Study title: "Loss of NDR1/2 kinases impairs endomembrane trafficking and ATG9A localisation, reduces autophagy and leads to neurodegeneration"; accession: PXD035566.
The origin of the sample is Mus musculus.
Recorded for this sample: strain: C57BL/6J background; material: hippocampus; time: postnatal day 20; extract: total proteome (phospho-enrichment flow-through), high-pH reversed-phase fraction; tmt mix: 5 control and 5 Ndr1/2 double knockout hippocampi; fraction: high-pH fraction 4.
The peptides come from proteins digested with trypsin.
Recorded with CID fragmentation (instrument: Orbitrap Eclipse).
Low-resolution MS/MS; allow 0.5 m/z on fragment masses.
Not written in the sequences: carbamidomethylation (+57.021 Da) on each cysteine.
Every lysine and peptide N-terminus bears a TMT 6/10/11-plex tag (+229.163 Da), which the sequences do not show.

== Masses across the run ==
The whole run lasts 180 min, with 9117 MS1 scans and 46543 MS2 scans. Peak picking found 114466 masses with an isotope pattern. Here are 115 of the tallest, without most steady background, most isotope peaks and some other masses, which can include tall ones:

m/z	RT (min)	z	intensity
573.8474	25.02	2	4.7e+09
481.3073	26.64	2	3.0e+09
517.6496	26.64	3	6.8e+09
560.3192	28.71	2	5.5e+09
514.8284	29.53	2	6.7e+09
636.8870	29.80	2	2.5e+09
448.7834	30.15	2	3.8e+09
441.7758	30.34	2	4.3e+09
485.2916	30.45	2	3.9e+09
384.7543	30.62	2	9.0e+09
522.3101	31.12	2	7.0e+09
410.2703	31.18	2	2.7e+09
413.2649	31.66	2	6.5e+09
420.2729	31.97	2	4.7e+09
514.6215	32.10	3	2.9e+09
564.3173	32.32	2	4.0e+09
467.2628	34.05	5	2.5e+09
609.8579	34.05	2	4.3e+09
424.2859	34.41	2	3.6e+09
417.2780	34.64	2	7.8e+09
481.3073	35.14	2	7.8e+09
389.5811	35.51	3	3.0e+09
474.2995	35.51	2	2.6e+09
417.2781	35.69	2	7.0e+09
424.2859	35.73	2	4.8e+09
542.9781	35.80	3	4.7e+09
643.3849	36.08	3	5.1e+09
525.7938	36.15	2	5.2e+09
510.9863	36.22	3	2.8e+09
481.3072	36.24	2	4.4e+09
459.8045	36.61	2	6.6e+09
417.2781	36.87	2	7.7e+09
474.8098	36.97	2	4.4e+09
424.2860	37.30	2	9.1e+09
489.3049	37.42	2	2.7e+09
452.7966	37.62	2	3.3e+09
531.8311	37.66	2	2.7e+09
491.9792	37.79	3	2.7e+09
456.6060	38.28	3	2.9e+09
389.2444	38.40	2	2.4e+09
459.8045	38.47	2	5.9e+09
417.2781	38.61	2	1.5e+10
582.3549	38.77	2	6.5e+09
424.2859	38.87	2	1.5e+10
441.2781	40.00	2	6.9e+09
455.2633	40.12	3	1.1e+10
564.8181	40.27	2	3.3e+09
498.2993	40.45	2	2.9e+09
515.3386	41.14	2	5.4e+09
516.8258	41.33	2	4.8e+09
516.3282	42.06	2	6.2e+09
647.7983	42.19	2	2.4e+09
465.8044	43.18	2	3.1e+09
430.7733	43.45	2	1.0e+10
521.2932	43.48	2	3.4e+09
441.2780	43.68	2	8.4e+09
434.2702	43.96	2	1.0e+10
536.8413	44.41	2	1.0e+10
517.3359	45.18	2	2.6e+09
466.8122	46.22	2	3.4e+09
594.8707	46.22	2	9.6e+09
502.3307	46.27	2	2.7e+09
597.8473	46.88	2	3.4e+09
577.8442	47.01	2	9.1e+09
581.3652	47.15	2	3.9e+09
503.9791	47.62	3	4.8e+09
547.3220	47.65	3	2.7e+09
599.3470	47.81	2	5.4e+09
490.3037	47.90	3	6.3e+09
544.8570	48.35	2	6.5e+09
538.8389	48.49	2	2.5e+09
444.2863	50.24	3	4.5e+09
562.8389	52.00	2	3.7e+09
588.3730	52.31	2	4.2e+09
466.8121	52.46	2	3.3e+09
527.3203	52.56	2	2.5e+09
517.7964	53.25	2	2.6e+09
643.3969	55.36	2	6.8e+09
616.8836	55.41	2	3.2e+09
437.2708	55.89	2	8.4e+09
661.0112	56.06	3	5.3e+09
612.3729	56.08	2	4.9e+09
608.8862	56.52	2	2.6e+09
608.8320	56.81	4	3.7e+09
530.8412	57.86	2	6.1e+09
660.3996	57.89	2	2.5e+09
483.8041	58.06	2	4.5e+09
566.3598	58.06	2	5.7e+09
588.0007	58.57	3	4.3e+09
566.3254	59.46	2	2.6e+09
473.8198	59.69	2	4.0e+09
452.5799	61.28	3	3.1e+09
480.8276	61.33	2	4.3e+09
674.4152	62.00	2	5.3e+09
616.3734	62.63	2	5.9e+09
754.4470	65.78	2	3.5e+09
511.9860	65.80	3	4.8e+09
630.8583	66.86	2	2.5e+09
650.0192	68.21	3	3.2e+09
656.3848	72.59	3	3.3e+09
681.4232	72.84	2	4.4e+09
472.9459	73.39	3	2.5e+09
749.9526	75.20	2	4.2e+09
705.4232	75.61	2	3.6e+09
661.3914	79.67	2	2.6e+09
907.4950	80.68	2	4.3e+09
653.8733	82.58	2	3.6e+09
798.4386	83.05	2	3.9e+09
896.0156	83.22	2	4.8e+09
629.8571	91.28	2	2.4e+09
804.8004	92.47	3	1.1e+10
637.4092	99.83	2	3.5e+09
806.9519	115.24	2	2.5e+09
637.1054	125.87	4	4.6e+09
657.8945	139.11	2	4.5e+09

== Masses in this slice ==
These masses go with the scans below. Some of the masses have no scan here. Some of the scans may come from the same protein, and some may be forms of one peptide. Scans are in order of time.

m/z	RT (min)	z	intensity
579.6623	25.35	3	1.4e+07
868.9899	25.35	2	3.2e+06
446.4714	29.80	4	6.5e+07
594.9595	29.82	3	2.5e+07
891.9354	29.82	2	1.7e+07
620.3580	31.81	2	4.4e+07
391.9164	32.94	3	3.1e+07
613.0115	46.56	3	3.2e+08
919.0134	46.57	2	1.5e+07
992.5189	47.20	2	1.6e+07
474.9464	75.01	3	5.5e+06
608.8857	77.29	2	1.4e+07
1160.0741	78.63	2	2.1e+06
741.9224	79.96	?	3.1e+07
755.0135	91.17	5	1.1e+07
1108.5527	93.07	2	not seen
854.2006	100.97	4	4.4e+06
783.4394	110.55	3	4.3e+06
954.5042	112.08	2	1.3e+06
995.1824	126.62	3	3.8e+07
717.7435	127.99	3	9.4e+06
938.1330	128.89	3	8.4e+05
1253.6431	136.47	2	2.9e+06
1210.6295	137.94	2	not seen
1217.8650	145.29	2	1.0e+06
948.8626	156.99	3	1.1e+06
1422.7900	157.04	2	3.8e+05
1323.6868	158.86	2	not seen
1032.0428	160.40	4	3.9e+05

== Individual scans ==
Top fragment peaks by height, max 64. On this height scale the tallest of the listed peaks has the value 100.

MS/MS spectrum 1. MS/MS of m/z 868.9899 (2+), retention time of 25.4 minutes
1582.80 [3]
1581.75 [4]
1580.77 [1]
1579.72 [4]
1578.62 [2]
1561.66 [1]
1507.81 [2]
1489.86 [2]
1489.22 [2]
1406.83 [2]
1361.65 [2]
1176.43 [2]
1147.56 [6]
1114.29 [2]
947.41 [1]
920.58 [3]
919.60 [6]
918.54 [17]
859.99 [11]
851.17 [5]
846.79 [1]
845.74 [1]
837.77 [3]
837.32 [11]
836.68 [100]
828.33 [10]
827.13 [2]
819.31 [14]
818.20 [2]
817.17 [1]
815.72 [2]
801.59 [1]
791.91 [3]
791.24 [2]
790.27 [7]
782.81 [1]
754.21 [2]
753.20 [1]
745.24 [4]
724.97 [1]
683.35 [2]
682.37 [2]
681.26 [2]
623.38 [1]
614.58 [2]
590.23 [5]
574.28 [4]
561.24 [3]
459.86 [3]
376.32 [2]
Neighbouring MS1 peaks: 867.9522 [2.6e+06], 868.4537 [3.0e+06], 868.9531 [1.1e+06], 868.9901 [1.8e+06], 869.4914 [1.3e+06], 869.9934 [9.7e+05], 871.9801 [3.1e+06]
First choice: TSGDNDGQKK [90%]
Assigned peaks:
y4 918.54
y6 1147.56
y6²⁺ 574.28
y9 1406.83
b4 590.23
b6 819.31
b9 1361.65
prec-H2O²⁺ 859.99
y4 M+1 919.60

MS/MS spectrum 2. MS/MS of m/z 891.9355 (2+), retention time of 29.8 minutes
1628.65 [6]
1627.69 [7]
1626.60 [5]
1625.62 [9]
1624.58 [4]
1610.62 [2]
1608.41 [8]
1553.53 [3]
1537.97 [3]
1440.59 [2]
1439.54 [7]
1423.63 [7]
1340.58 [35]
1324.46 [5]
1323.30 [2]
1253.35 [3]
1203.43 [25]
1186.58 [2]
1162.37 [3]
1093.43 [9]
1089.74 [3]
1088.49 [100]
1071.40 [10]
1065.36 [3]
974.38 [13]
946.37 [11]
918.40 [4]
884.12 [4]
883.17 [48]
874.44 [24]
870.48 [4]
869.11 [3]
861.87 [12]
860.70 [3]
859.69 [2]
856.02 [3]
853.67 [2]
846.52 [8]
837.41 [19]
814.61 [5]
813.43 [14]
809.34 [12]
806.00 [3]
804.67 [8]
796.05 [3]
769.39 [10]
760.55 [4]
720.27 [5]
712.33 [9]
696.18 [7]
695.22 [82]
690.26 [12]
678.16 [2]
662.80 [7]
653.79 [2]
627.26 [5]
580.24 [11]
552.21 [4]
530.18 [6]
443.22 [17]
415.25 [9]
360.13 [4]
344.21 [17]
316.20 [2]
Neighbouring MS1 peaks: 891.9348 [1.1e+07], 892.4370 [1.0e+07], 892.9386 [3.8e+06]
First choice: NVHDNHFCAVNAR [99%]
Assigned peaks:
y3 360.13
y5 530.18
y6 690.26
y7 837.41
y8 974.38
y9 1088.49
y10 1203.43
y11 1340.58
y12 1439.54
y12²⁺ 720.27
b1 344.21
b2 443.22
b3 580.24
b4 695.22
b5 809.34
b6 946.37
b7 1093.43
b8 1253.35
b8²⁺ 627.26
b9 1324.46
b10 1423.63
b10²⁺ 712.33
b11²⁺ 769.39
y9-NH3 1071.40
b4-NH3 678.16
a1 316.20
a2 415.25
a3 552.21
a6 918.40
prec-H2O²⁺ 883.17
b4 M+1 696.18
y12 M+1 1440.59

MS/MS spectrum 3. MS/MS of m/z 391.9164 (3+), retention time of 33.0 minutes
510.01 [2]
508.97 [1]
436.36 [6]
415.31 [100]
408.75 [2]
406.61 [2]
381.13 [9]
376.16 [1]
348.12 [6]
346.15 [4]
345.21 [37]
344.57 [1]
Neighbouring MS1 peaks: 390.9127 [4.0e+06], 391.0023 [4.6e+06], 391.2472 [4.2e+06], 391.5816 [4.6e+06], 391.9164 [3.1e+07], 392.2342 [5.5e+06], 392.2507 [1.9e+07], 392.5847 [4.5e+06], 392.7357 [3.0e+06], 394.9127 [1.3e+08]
First choice: no peptide assigned

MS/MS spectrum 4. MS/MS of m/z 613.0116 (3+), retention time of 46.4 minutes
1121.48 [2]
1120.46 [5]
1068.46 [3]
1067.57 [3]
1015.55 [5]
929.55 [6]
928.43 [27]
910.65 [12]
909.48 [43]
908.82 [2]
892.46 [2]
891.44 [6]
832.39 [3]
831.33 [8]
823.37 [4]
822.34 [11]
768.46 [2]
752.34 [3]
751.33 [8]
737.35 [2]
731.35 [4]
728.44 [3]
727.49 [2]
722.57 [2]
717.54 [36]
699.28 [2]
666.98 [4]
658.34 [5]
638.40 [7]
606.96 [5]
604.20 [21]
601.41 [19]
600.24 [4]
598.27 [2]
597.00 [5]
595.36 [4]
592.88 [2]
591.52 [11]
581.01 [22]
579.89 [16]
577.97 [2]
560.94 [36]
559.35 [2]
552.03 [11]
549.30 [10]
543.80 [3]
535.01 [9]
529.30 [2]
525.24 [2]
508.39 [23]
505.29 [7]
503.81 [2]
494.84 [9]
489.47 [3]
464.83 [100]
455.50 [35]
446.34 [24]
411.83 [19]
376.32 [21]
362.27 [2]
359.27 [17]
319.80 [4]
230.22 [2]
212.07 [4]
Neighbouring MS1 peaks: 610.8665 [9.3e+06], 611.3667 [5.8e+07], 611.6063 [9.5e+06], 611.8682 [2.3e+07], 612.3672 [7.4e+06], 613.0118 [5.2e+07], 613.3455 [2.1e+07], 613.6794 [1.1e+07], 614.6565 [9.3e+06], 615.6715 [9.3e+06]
First choice: HSAILASPNPDEK [99%]
Assigned peaks:
y1 376.32
y2 505.29
y4 717.54
y5 831.33
y6 928.43
y6²⁺ 464.83
y7 1015.55
y7²⁺ 508.39
y8²⁺ 543.80
b3 525.24
b4 638.40
b4²⁺ 319.80
b5 751.33
b6 822.34
b6²⁺ 411.83
b7 909.48
b7²⁺ 455.50
b9 1120.46
b9²⁺ 560.94
b11²⁺ 666.98
b12²⁺ 731.35
y8-H2O²⁺ 535.01
y9-H2O²⁺ 591.52
b7-H2O 891.44
b7-H2O²⁺ 446.34
b8-H2O²⁺ 494.84
b9-H2O²⁺ 552.03
y4²⁺ or y1-NH3 359.27
b5 M+1 752.34
b6 M+1 823.37
y5 M+1 832.39
b7-H2O M+1 892.46
b7 M+1 910.65
y6 M+1 929.55
b9 M+1 1121.48

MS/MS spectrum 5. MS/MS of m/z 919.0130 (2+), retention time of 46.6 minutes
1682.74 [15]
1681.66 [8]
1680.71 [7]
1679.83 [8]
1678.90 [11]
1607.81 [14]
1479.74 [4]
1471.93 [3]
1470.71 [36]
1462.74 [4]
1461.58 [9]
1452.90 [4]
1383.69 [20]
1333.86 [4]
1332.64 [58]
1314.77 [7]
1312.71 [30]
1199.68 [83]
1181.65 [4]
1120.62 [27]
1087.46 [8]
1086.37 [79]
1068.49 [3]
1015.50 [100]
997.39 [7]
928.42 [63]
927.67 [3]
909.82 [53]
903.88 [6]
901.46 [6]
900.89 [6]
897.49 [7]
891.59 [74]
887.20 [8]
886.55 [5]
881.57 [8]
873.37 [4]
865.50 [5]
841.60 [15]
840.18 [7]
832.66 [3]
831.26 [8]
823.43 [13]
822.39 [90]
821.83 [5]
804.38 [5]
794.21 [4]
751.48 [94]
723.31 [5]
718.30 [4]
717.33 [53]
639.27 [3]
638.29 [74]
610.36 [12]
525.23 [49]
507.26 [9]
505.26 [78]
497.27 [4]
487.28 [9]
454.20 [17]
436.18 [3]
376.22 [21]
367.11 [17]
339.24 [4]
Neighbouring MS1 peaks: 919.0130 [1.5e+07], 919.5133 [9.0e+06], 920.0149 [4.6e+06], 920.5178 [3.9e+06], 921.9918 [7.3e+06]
Same neutral mass as scan 4, in a different charge state and at about the same time. Shared peaks include scan 4's b6, b9, y1, y2, y4, y5, y6 and y7.
First choice: HSAILASPNPDEK [99%]
Assigned peaks:
y1 376.22
y2 505.26
y4 717.33
y5 831.26
y6 928.42
y7 1015.50
y8 1086.37
y9 1199.68
y10 1312.71
y11 1383.69
y12 1470.71
b1 367.11
b2 454.20
b3 525.23
b4 638.29
b5 751.48
b6 822.39
b9 1120.62
b11 1332.64
b12 1461.58
y2-H2O 487.28
y7-H2O 997.39
y8-H2O 1068.49
y9-H2O 1181.65
b2-H2O 436.18
b3-H2O 507.26
b6-H2O 804.38
b11-H2O 1314.77
a1 339.24
a3 497.27
a4 610.36
a5 723.31
a7 881.57
prec-H2O²⁺ 909.82
b4 M+1 639.27
y4 M+1 718.30
b6 M+1 823.43
y8 M+1 1087.46
b12 M+1 1462.74

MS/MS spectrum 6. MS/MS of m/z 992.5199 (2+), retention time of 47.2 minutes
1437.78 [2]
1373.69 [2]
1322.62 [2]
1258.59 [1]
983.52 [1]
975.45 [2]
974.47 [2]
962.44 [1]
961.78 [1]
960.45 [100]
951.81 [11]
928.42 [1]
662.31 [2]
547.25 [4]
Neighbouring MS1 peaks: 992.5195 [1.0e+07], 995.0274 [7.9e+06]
First choice: M[+15.9949]NLGVGAYRDDNGK [60%]
Assigned peaks:
y3 547.25
y4 662.31
b10 1322.62
b11 1437.78

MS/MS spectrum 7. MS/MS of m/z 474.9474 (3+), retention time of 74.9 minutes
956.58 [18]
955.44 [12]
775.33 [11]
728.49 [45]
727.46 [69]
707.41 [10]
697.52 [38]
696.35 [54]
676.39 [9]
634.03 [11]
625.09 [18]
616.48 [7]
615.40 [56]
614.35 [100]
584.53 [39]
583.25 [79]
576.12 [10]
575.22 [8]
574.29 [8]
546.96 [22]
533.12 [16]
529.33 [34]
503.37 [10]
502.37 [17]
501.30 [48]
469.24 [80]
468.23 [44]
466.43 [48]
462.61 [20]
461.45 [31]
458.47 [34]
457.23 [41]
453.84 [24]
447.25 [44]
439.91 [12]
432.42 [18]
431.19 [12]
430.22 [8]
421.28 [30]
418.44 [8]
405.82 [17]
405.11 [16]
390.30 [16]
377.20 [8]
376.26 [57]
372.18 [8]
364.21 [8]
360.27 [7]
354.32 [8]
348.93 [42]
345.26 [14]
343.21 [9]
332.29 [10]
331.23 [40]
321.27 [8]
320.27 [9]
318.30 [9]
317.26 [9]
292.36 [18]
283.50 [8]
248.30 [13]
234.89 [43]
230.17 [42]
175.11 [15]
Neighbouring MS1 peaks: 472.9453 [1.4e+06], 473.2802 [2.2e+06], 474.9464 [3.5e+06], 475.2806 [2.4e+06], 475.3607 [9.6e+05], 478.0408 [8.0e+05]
First choice: AAELLLDHGVR [99%]
Assigned peaks:
y1 175.11
y3 331.23
y4 468.23
y5 583.25
y5²⁺ 292.36
y6 696.35
y6²⁺ 348.93
y7²⁺ 405.11
b2 372.18
b3 501.30
b4 614.35
b5 727.46
b5²⁺ 364.21
b7 955.44
b8²⁺ 546.96
b10²⁺ 625.09
b3 M+1 502.37

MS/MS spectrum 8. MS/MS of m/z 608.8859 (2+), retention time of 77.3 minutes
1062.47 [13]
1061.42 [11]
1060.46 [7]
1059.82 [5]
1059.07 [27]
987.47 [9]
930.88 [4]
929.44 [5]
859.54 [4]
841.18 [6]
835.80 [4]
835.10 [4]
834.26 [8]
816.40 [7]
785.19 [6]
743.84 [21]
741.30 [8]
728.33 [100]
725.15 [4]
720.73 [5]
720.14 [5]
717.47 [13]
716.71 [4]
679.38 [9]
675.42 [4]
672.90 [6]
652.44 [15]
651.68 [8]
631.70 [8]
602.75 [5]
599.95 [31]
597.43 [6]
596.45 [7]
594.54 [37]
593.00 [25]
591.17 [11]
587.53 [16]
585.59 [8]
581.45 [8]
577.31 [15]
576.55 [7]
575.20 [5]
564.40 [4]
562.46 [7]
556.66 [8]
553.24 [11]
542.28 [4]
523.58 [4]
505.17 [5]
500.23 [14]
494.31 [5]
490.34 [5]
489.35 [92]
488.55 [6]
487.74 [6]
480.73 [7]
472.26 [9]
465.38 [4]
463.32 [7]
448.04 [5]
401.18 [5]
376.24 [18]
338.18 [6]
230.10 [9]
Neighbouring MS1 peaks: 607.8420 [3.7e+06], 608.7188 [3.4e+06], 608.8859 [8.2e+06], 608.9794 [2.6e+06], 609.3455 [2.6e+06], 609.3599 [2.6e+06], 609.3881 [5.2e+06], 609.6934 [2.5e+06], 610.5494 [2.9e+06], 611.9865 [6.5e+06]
First choice: GNVLDIK [90%]
Assigned peaks:
y1 376.24
y2 489.35
y4 717.47
b2 401.18
b3 500.23
b5 728.33
a3 or y2-NH3 472.26
prec-H2O²⁺ 599.95
y2 M+1 490.34

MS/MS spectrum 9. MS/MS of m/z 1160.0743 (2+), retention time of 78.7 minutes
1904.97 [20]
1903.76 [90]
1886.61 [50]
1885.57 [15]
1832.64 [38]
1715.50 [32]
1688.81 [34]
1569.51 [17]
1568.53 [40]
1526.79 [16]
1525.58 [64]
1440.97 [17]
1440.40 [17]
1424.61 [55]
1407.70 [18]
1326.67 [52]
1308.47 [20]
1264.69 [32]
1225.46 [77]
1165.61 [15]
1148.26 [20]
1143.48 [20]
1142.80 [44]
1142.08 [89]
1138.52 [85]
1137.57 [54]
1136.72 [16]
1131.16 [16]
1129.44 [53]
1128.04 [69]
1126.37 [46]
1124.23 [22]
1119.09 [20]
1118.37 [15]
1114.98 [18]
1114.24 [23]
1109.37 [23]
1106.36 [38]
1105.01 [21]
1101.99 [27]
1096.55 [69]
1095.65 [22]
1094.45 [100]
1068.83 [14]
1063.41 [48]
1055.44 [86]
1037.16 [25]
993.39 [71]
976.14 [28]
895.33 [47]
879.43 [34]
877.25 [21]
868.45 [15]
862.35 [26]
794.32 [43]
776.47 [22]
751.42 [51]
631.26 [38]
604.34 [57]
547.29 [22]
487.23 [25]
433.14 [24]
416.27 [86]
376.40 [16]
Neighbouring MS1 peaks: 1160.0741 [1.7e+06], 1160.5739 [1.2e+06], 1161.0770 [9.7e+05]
First choice: ADAGSYTCVATNQFGNGK [99%]
Assigned peaks:
y1 376.40
y2 433.14
y3 547.29
y4 604.34
y5 751.42
y6 879.43
y7 993.39
y8 1094.45
y9 1165.61
y10 1264.69
y11 1424.61
y12 1525.58
y13 1688.81
y15 1832.64
y16 1903.76
b2 416.27
b3 487.23
b5 631.26
b6 794.32
b7 895.33
b8 1055.44
b10 1225.46
b11 1326.67
b12 1440.40
b13 1568.53
b14 1715.50
b16 1886.61
y6-NH3 862.35
y11-NH3 1407.70
b6-H2O 776.47
b7-H2O 877.25
b8-H2O 1037.16
b11-H2O 1308.47
b13 M+1 1569.51

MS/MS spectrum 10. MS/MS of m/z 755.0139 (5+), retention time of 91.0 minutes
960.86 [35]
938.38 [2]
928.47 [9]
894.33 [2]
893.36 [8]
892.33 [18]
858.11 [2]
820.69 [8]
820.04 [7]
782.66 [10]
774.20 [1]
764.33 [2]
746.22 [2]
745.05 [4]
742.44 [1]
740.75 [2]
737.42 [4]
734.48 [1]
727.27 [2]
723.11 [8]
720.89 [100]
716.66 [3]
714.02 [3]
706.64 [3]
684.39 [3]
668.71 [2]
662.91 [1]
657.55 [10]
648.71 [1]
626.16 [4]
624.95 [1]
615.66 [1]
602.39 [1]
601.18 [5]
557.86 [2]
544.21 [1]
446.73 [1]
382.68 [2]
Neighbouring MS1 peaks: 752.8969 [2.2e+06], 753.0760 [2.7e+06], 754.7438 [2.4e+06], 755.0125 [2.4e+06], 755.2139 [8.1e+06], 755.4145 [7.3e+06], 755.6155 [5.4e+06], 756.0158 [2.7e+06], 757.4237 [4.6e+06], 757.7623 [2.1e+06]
First choice: GAGEGYQPPNIILDIQPGGNHVIEDSHKK [90%]
Assigned peaks:
y15³⁺ 706.64
y17³⁺ 782.66
y21³⁺ 928.47
y22³⁺ 960.86
b5 601.18
b6 764.33
b7 892.33
b11²⁺ or y7²⁺ 657.55
b7 M+1 893.36

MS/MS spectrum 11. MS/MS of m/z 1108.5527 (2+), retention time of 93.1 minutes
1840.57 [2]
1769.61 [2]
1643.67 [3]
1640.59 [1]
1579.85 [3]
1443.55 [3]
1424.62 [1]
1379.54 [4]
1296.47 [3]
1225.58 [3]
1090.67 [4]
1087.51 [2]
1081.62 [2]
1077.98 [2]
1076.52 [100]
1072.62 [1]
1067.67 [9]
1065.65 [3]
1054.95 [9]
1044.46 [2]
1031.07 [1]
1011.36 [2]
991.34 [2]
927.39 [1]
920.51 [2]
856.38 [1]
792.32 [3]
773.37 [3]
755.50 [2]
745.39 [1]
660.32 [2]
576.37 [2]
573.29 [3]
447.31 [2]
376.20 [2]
First choice: TLESIM[+15.9949]ACCLSEEAK [99%]
Assigned peaks:
y1 376.20
y2 447.31
y3 576.37
y5 792.32
y7 1065.65
y8 1225.58
y9 1296.47
y10 1443.55
y12 1643.67
b3 573.29
b4 660.32
b5 773.37
b6 920.51
b10 1424.62
b12 1640.59

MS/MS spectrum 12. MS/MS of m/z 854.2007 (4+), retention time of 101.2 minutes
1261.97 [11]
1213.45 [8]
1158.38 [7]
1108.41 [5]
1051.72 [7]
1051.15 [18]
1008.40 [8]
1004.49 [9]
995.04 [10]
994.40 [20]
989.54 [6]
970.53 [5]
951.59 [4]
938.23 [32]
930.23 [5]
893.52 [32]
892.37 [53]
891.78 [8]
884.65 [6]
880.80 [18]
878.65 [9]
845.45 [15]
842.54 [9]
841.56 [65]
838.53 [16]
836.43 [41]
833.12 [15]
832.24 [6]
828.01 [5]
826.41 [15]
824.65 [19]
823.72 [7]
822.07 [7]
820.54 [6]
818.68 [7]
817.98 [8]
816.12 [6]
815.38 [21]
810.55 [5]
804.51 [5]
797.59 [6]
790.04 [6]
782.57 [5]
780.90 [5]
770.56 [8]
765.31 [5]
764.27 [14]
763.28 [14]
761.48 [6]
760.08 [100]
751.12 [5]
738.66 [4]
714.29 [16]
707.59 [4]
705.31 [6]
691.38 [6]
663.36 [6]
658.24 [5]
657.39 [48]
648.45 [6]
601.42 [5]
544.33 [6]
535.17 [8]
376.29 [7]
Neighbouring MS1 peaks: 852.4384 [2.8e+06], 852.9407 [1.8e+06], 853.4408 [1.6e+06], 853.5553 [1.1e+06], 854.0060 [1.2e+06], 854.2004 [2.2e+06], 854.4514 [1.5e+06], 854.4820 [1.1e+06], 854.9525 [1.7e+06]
Compared with scan 10, this peptide measures about 357.26 Da lighter. Recurring here: scan 10's b5 and b7. Shifted by that mass, divided by the ion's charge: that scan's y22³⁺ to 841.56 (y21³⁺ here).
First choice: GAGEGYQPPNIILDIQPGGNHVIEDSHK [90%]
Assigned peaks:
y1 376.29
y12²⁺ 760.08
y14²⁺ 880.80
y15²⁺ 938.23
y16²⁺ 994.40
y17²⁺ 1051.15
y20²⁺ 1213.45
y21²⁺ 1261.97
y21³⁺ 841.56
b4 544.33
b5 601.42
b7 892.37
b8 989.54
b14²⁺ 828.01
y5-H2O 826.41
b11²⁺ or y16-H2O³⁺ 657.39
b7 M+1 893.52

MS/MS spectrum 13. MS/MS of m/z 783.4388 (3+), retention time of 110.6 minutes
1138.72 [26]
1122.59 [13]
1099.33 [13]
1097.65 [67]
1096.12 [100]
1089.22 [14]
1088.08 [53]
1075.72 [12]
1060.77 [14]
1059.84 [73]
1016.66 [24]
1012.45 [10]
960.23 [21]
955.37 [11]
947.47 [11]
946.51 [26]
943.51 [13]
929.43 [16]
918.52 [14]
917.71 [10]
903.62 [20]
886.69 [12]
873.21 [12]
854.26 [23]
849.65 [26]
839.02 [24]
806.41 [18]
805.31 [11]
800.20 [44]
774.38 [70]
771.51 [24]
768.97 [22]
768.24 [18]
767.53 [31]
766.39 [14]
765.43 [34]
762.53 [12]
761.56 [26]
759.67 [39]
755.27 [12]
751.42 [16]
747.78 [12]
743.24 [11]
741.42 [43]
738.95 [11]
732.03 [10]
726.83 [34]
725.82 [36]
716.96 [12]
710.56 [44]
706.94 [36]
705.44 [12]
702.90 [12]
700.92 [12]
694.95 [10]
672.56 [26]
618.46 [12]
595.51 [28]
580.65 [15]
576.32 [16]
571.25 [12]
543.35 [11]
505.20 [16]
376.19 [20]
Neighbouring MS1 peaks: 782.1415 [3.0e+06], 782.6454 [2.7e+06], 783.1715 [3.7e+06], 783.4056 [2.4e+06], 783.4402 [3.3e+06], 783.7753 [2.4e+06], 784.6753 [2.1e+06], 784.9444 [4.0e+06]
First choice: SLLEQETENLRTEISK [99%]
Assigned peaks:
y1 376.19
y3 576.32
y4 705.44
y5 806.41
y7 1075.72
y8²⁺ 595.51
y10²⁺ 710.56
y12²⁺ 839.02
y13²⁺ 903.62
y14²⁺ 960.23
y15²⁺ 1016.66
b3 543.35
b4 672.56
b6 929.43
b8²⁺ 580.65
b14²⁺ 943.51

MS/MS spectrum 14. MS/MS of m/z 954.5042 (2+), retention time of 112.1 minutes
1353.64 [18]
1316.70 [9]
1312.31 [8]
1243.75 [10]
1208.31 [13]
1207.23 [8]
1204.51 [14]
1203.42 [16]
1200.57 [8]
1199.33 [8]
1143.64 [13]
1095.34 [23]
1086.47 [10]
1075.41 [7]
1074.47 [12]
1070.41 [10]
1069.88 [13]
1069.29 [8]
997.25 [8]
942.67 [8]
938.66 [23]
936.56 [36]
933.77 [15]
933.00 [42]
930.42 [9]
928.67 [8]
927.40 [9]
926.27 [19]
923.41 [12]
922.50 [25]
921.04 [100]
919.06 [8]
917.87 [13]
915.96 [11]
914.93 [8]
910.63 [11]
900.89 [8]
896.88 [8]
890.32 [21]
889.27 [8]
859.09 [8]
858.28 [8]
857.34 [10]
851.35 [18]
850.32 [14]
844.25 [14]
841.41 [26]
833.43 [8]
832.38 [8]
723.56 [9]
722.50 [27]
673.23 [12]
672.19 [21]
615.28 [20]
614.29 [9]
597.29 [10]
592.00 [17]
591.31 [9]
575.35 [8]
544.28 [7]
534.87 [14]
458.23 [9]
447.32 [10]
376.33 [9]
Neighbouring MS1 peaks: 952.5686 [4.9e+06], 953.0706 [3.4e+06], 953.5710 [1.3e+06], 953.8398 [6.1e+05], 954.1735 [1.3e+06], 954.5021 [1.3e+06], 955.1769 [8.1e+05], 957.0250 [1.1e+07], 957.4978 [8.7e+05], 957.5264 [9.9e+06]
First choice: no reliable match

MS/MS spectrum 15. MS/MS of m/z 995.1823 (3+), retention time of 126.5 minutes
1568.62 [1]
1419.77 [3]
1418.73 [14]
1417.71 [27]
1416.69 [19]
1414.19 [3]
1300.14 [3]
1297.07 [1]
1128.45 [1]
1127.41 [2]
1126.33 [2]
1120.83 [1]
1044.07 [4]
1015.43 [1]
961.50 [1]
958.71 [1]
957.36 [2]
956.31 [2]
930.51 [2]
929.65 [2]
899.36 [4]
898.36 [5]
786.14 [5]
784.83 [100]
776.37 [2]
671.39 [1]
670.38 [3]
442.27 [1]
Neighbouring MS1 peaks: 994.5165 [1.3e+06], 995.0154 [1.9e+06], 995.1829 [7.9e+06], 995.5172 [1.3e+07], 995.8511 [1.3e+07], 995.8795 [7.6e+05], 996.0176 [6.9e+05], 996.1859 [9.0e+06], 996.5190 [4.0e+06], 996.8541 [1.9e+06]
First choice: YYLNDLDRVADPSYLPTQQDVLR [60%]
Assigned peaks:
y12 1416.69
b5 898.36
b7 1126.33
b11²⁺ 784.83
b7 M+1 1127.41

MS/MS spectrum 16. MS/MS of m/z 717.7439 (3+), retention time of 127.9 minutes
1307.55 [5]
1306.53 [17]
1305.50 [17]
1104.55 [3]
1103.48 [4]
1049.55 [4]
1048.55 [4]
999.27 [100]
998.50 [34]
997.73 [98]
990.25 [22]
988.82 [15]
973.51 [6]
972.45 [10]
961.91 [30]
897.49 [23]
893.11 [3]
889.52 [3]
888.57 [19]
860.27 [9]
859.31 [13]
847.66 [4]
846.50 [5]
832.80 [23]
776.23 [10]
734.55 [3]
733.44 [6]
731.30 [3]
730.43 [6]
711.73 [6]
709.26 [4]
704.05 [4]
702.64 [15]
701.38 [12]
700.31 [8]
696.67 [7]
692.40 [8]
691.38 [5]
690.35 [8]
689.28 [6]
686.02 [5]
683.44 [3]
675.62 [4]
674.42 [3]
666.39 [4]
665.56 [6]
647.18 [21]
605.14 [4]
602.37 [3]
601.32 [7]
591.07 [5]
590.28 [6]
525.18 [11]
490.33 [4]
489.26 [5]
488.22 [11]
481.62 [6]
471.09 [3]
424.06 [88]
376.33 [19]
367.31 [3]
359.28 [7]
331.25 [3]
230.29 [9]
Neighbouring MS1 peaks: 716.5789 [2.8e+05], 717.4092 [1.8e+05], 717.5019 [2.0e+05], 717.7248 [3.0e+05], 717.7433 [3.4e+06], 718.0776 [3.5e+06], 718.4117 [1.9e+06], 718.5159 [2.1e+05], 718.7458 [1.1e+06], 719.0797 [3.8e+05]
First choice: EELEELMSDIKK [99%]
Assigned peaks:
y1 376.33
y2 733.44
y2²⁺ 367.31
y3 846.50
y3²⁺ 424.06
y5 1048.55
y5²⁺ 525.18
y6²⁺ 590.28
y7²⁺ 647.18
y9²⁺ 776.23
y10²⁺ 832.80
y11²⁺ 897.49
b2 488.22
b3 601.32
b4 730.43
b5 859.31
b6 972.45
b7 1103.48
b9 1305.50
b11²⁺ 888.57
y8-H2O²⁺ 702.64
a1 331.25
b3 M+1 602.37
b4 M+1 731.30
y2 M+1 734.55
b5 M+1 860.27
b6 M+1 973.51
y5 M+1 1049.55
b7 M+1 1104.55
b9 M+1 1306.53

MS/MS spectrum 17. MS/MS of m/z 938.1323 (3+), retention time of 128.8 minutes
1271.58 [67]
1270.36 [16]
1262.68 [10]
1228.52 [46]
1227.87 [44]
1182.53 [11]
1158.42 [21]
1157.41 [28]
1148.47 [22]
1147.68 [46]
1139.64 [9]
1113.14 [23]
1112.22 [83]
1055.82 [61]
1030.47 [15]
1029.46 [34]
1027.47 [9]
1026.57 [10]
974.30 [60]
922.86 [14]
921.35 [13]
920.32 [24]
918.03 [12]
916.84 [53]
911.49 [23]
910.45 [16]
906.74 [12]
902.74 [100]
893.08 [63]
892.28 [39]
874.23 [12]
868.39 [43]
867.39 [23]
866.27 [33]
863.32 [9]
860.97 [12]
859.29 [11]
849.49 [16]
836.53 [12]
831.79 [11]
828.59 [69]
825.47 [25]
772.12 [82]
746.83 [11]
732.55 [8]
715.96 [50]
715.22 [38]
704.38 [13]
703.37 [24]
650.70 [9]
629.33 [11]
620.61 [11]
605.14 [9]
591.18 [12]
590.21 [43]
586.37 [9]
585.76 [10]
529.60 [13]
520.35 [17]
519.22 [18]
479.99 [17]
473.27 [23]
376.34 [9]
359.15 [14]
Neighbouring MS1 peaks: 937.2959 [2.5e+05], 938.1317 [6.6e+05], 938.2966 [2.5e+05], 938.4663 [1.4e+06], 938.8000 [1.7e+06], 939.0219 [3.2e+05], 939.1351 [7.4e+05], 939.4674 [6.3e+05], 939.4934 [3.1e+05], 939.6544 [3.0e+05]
First choice: M[+15.9949]VEEHSVLSGDILQYYLACSPR [99%]
Assigned peaks:
y3 359.15
y4 519.22
y5 590.21
y6 703.37
y7 866.27
y8 1029.46
y9 1157.41
b3 605.14
b6²⁺ 479.99
b8²⁺ 585.76
b9²⁺ 629.33
b11²⁺ 715.22
b12²⁺ 772.12
b13²⁺ 828.59
b14²⁺ 892.28
b15²⁺ 974.30
b16²⁺ 1055.82
b17²⁺ 1112.22
b18²⁺ 1147.68
b19²⁺ 1227.87
b20²⁺ 1271.58
y5 M+1 591.18
y6 M+1 704.38
y7 M+1 867.39
y8 M+1 1030.47
y9 M+1 1158.42

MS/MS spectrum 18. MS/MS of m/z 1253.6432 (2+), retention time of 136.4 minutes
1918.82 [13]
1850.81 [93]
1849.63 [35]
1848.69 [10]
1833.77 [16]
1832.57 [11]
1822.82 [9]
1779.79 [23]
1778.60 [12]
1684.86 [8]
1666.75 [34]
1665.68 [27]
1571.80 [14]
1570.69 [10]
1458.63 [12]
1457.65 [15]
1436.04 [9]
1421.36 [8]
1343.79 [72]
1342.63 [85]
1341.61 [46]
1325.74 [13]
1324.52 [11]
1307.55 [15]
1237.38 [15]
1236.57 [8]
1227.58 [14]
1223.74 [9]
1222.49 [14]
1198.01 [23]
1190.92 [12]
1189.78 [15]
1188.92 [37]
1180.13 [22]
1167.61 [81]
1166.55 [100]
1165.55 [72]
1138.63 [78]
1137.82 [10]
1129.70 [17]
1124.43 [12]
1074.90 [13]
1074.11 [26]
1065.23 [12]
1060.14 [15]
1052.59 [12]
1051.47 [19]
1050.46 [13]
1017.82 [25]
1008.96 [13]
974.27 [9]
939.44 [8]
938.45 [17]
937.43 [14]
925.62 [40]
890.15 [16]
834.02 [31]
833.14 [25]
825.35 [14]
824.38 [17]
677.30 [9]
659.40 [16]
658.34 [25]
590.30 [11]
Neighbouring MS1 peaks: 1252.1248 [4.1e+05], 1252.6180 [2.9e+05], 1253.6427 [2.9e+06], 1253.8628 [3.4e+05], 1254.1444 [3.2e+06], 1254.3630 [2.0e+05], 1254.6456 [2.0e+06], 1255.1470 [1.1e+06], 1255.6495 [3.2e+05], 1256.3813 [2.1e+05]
First choice: ACESFLLDNRNDLAPSLQTL [99%]
Assigned peaks:
y6 658.34
y11 1227.58
y12 1341.61
b3 590.30
b4 677.30
b5 824.38
b6 937.43
b7 1050.46
b8 1165.55
b14 1848.69
b12²⁺ or y15-H2O²⁺ 833.14

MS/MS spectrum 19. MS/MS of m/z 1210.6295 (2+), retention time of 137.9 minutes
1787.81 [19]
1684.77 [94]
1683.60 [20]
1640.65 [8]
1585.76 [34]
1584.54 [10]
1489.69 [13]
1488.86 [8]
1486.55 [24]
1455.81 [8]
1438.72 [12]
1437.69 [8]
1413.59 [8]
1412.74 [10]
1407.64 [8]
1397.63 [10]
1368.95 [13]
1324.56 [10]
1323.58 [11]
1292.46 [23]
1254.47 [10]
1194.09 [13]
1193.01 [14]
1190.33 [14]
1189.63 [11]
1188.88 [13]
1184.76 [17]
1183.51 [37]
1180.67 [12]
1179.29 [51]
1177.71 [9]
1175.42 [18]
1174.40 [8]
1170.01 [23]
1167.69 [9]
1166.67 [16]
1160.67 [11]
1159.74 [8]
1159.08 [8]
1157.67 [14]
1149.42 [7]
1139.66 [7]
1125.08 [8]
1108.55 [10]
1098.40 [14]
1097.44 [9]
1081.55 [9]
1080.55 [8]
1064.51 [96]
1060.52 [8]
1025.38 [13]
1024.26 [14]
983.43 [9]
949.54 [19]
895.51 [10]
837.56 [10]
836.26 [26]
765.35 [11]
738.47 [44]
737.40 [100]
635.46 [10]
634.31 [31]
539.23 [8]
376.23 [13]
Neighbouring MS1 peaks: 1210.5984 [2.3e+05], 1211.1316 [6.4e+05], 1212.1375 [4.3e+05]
First choice: AFADFNEGEINFVPTYK [99%]
Assigned peaks:
y1 376.23
y2 539.23
y4 737.40
y5 836.26
y6 983.43
y7 1097.44
y16²⁺ 1060.52
b4 634.31
b6 895.51
b7 1024.26
b8 1081.55
b10 1323.58
b11 1437.69
b12 1584.54
b13 1683.60
b4 M+1 635.46
y4 M+1 738.47
b10 M+1 1324.56

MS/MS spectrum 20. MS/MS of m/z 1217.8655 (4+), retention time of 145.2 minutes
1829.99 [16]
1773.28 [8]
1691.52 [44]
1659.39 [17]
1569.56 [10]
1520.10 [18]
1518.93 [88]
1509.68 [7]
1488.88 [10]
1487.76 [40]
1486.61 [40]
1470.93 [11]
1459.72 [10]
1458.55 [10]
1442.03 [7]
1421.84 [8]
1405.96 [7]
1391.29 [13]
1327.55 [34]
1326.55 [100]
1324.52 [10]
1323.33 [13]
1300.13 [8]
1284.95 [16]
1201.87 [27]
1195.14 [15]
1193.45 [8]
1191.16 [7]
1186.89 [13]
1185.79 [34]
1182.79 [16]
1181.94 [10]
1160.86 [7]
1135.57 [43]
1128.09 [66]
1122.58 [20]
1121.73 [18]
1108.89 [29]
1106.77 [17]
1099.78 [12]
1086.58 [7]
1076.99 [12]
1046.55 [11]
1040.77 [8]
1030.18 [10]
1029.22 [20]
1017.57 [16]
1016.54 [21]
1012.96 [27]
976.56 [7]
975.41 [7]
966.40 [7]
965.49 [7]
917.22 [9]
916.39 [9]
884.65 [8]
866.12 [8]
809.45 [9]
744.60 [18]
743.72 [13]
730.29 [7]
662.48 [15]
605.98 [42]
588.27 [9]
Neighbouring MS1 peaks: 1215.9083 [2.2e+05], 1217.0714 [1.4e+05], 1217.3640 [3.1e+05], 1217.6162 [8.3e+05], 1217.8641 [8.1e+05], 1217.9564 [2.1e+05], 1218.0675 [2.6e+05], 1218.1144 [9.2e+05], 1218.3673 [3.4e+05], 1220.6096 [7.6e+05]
First choice: RSDSYQEDIYPM[+15.9949]TPGTEPALTPDEWLGGINRDPVLMSLK isolated at M+2 [65%]; alternatively RSDSYQEDIYPMTP[+15.9949]GTEPALTPDEWLGGINRDPVLMSLK isolated at M+2 [10%]; alternatively RSDSYQEDIYP[+15.9949]MTPGTEPALTPDEWLGGINRDPVLMSLK isolated at M+2 [5%]; alternatively RSDSYQEDIYPM[+15.9949]TPGTEPALTPDEWLGGIN[+0.9840]RDPVLMSLK isolated at M+1 [5%]
Assigned peaks under the best match:
y7 1016.54
y16²⁺ 1029.22
y17²⁺ 1086.58
y18²⁺ 1135.57
y19²⁺ 1185.79
y22²⁺ 1326.55
y22³⁺ 884.65
y27³⁺ 1046.55
b3 588.27
b6 966.40
b8²⁺ 605.98
b9²⁺ 662.48
b10 1486.61
b10²⁺ 743.72
b12²⁺ 866.12
b13²⁺ 916.39
b17²⁺ 1108.89
b23²⁺ 1405.96
b8-NH3 1193.45
y7 M+1 1017.57
b10 M+1 1487.76

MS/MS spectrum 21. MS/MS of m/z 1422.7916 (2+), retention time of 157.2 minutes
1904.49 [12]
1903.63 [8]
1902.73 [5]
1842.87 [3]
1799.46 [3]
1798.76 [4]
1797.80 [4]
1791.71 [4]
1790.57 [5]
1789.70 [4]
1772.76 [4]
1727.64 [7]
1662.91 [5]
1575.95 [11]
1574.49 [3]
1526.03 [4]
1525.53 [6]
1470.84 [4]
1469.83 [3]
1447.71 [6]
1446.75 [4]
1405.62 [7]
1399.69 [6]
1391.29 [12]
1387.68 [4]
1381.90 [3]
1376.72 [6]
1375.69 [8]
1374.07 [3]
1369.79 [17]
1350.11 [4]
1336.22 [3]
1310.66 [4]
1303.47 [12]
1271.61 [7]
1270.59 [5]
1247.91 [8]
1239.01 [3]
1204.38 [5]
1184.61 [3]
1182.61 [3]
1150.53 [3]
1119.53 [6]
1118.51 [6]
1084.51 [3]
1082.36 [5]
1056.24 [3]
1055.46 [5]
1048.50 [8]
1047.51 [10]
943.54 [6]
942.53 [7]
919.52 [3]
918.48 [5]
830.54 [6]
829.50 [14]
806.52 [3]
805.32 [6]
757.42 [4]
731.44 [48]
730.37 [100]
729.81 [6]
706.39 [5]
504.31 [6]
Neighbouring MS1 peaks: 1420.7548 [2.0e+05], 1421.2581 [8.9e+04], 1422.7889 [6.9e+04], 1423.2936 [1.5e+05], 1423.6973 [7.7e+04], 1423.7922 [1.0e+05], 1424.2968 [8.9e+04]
First choice: FLSEVLEAQEAQSQLLVPEQK [99%]
Assigned peaks:
y2 504.31
y4 730.37
y5 829.50
y6 942.53
y9 1270.59
y11 1469.83
b4 706.39
b5 805.32
b6 918.48
b7 1047.51
b8 1118.51
b10 1375.69
b11 1446.75
b14-NH3 1772.76
y4 M+1 731.44
y5 M+1 830.54
b6 M+1 919.52
b10 M+1 1376.72

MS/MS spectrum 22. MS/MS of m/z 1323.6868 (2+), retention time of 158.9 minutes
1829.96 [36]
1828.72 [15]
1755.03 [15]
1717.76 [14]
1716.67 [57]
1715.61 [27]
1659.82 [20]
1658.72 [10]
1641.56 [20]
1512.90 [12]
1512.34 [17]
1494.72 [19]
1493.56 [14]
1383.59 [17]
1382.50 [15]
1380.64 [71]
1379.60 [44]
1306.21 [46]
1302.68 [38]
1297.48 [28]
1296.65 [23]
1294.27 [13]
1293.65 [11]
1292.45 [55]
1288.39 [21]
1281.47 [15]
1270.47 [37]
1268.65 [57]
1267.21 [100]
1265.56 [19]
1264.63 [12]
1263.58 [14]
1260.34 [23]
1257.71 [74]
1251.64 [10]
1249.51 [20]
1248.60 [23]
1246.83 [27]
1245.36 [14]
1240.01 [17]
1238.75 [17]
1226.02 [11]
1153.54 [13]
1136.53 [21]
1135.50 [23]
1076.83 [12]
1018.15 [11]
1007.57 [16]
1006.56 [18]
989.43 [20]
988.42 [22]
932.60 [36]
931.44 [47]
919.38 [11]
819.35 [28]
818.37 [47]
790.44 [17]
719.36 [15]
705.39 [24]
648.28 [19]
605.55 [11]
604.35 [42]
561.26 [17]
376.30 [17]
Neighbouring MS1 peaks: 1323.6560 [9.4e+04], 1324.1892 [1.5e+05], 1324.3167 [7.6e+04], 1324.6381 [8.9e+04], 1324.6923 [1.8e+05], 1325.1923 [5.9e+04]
First choice: PAYSGLLGFEDNFSSLDLDK [99%]
Assigned peaks:
y1 376.30
y3 604.35
y4 719.36
y6 919.38
y7 1006.56
y8 1153.54
y10 1382.50
y12 1658.72
y13 1715.61
y14 1828.72
b3 561.26
b4 648.28
b5 705.39
b6 818.37
b7 931.44
b8 988.42
b9 1135.50
b11 1379.60
b12 1493.56
y11-NH3 1494.72
a6 790.44
b6 M+1 819.35
b7 M+1 932.60

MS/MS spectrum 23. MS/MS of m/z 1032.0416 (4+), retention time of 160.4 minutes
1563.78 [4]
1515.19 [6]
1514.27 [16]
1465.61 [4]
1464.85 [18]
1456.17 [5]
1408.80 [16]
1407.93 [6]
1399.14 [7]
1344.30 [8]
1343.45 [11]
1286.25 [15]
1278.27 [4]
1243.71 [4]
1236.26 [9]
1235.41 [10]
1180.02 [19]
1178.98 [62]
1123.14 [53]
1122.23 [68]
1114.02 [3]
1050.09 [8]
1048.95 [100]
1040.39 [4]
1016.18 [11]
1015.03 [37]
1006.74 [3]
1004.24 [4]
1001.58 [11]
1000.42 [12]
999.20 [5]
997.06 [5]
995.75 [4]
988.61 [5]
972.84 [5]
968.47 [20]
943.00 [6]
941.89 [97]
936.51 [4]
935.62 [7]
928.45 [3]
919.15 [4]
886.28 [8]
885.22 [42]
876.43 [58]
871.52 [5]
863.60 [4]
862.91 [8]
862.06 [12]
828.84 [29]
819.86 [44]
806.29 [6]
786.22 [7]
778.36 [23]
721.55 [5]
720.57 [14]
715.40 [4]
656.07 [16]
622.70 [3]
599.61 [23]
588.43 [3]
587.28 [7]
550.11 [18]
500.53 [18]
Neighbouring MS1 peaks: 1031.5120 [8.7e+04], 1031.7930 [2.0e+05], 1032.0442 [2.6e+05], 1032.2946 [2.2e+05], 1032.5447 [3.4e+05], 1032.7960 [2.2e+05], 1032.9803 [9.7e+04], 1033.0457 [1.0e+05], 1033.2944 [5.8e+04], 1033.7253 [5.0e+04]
First choice: EVLSGFHVVLEDTLLFPEGGGQ[+0.9840]PDDRGTINDISVLR [40%]; alternatively EVLSGFHVVLEDTLLFPEGGGQPDDRGTIN[+0.9840]DISVLR [20%]; alternatively EVLSGFHVVLEDTLLFPEGGGQPDDRGTINDISVLR isolated at M+1 [15%]
Assigned peaks under the best match:
y5 587.28
y11 1243.71
y19²⁺ 1000.42
y20²⁺ 1048.95
y21²⁺ 1122.23
y22²⁺ 1178.98
y23²⁺ 1235.41
y24²⁺ 1286.25
y25²⁺ 1343.45
y27²⁺ 1464.85
y28²⁺ 1514.27
y29²⁺ 1563.78
b5 715.40
b7²⁺ 500.53
b8²⁺ 550.11
b9²⁺ 599.61
b10²⁺ 656.07
b11²⁺ 720.57
b12²⁺ 778.36
b13²⁺ 828.84
b14²⁺ 885.22
b15²⁺ 941.89
b16²⁺ 1015.03
b22²⁺ 1278.27
y5 M+1 588.43

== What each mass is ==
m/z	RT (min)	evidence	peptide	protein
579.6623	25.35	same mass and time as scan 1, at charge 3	TSGDNDGQKK	Pcp4
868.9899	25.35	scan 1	TSGDNDGQKK	Pcp4
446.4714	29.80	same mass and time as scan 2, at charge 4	NVHDNHFCAVNAR	Coro2b
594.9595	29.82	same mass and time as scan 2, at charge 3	NVHDNHFCAVNAR	Coro2b
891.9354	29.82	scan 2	NVHDNHFCAVNAR	Coro2b
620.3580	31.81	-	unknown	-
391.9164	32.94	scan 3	unknown	-
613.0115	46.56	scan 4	HSAILASPNPDEK	Stx1a
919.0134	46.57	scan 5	HSAILASPNPDEK	Stx1a
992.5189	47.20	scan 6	M[+15.9949]NLGVGAYRDDNGK (uncertain)	Got2, if the peptide is right
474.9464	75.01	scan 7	AAELLLDHGVR	Ppp1r16b
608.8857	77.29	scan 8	GNVLDIK	Coro2b (or a close relative)
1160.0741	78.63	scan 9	ADAGSYTCVATNQFGNGK	Cntn6
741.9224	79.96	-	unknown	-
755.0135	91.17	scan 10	GAGEGYQPPNIILDIQPGGNHVIEDSHKK	Prepl
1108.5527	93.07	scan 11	TLESIM[+15.9949]ACCLSEEAK	Gnaq
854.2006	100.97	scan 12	GAGEGYQPPNIILDIQPGGNHVIEDSHK	Prepl
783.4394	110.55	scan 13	SLLEQETENLRTEISK	Rb1cc1
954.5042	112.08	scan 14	unknown	-
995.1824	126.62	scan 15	YYLNDLDRVADPSYLPTQQDVLR (uncertain)	Gnaq, if the peptide is right
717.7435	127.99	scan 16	EELEELMSDIKK	Stx1a
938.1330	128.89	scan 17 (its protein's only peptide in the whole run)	M[+15.9949]VEEHSVLSGDILQYYLACSPR	Ttyh3 (rests on one peptide)
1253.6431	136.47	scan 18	ACESFLLDNRNDLAPSLQTL	Acot11
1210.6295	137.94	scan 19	AFADFNEGEINFVPTYK	Ocrl
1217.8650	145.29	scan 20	RSDSYQEDIYPM[+15.9949]TPGTEPALTPDEWLGGINRDPVLMSLK isolated at M+2 (modification uncertain)	Coro2b
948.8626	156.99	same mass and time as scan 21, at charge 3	FLSEVLEAQEAQSQLLVPEQK	Ocrl
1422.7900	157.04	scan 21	FLSEVLEAQEAQSQLLVPEQK	Ocrl
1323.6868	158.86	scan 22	PAYSGLLGFEDNFSSLDLDK	Ocrl
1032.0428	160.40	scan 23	EVLSGFHVVLEDTLLFPEGGGQ[+0.9840]PDDRGTINDISVLR (only a guess)	Aarsd1, if the peptide is right

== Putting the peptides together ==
- Scans 2, 8 and 20: 3 peptides of Coronin-2B (Coro2b, Q8BH44). These scans cover residues 39-51, 88-94 and 360-398 of its 480 residues. 1 of the peptides could also come from a close relative.
- Scans 4, 5 and 16: 2 peptides of Syntaxin-1A (Stx1a, O35526). These scans cover residues 58-70 and 73-84 of its 288 residues.
- Scans 10 and 12: 2 peptides of Prolyl endopeptidase-like (Prepl, Q8C167). These scans cover residues 668-696 of its 725 residues.
- Scans 19, 21 and 22: 3 peptides of Inositol polyphosphate 5-phosphatase OCRL (Ocrl, Q6NVF0). These scans cover residues 107-127, 142-161 and 461-477 of its 900 residues.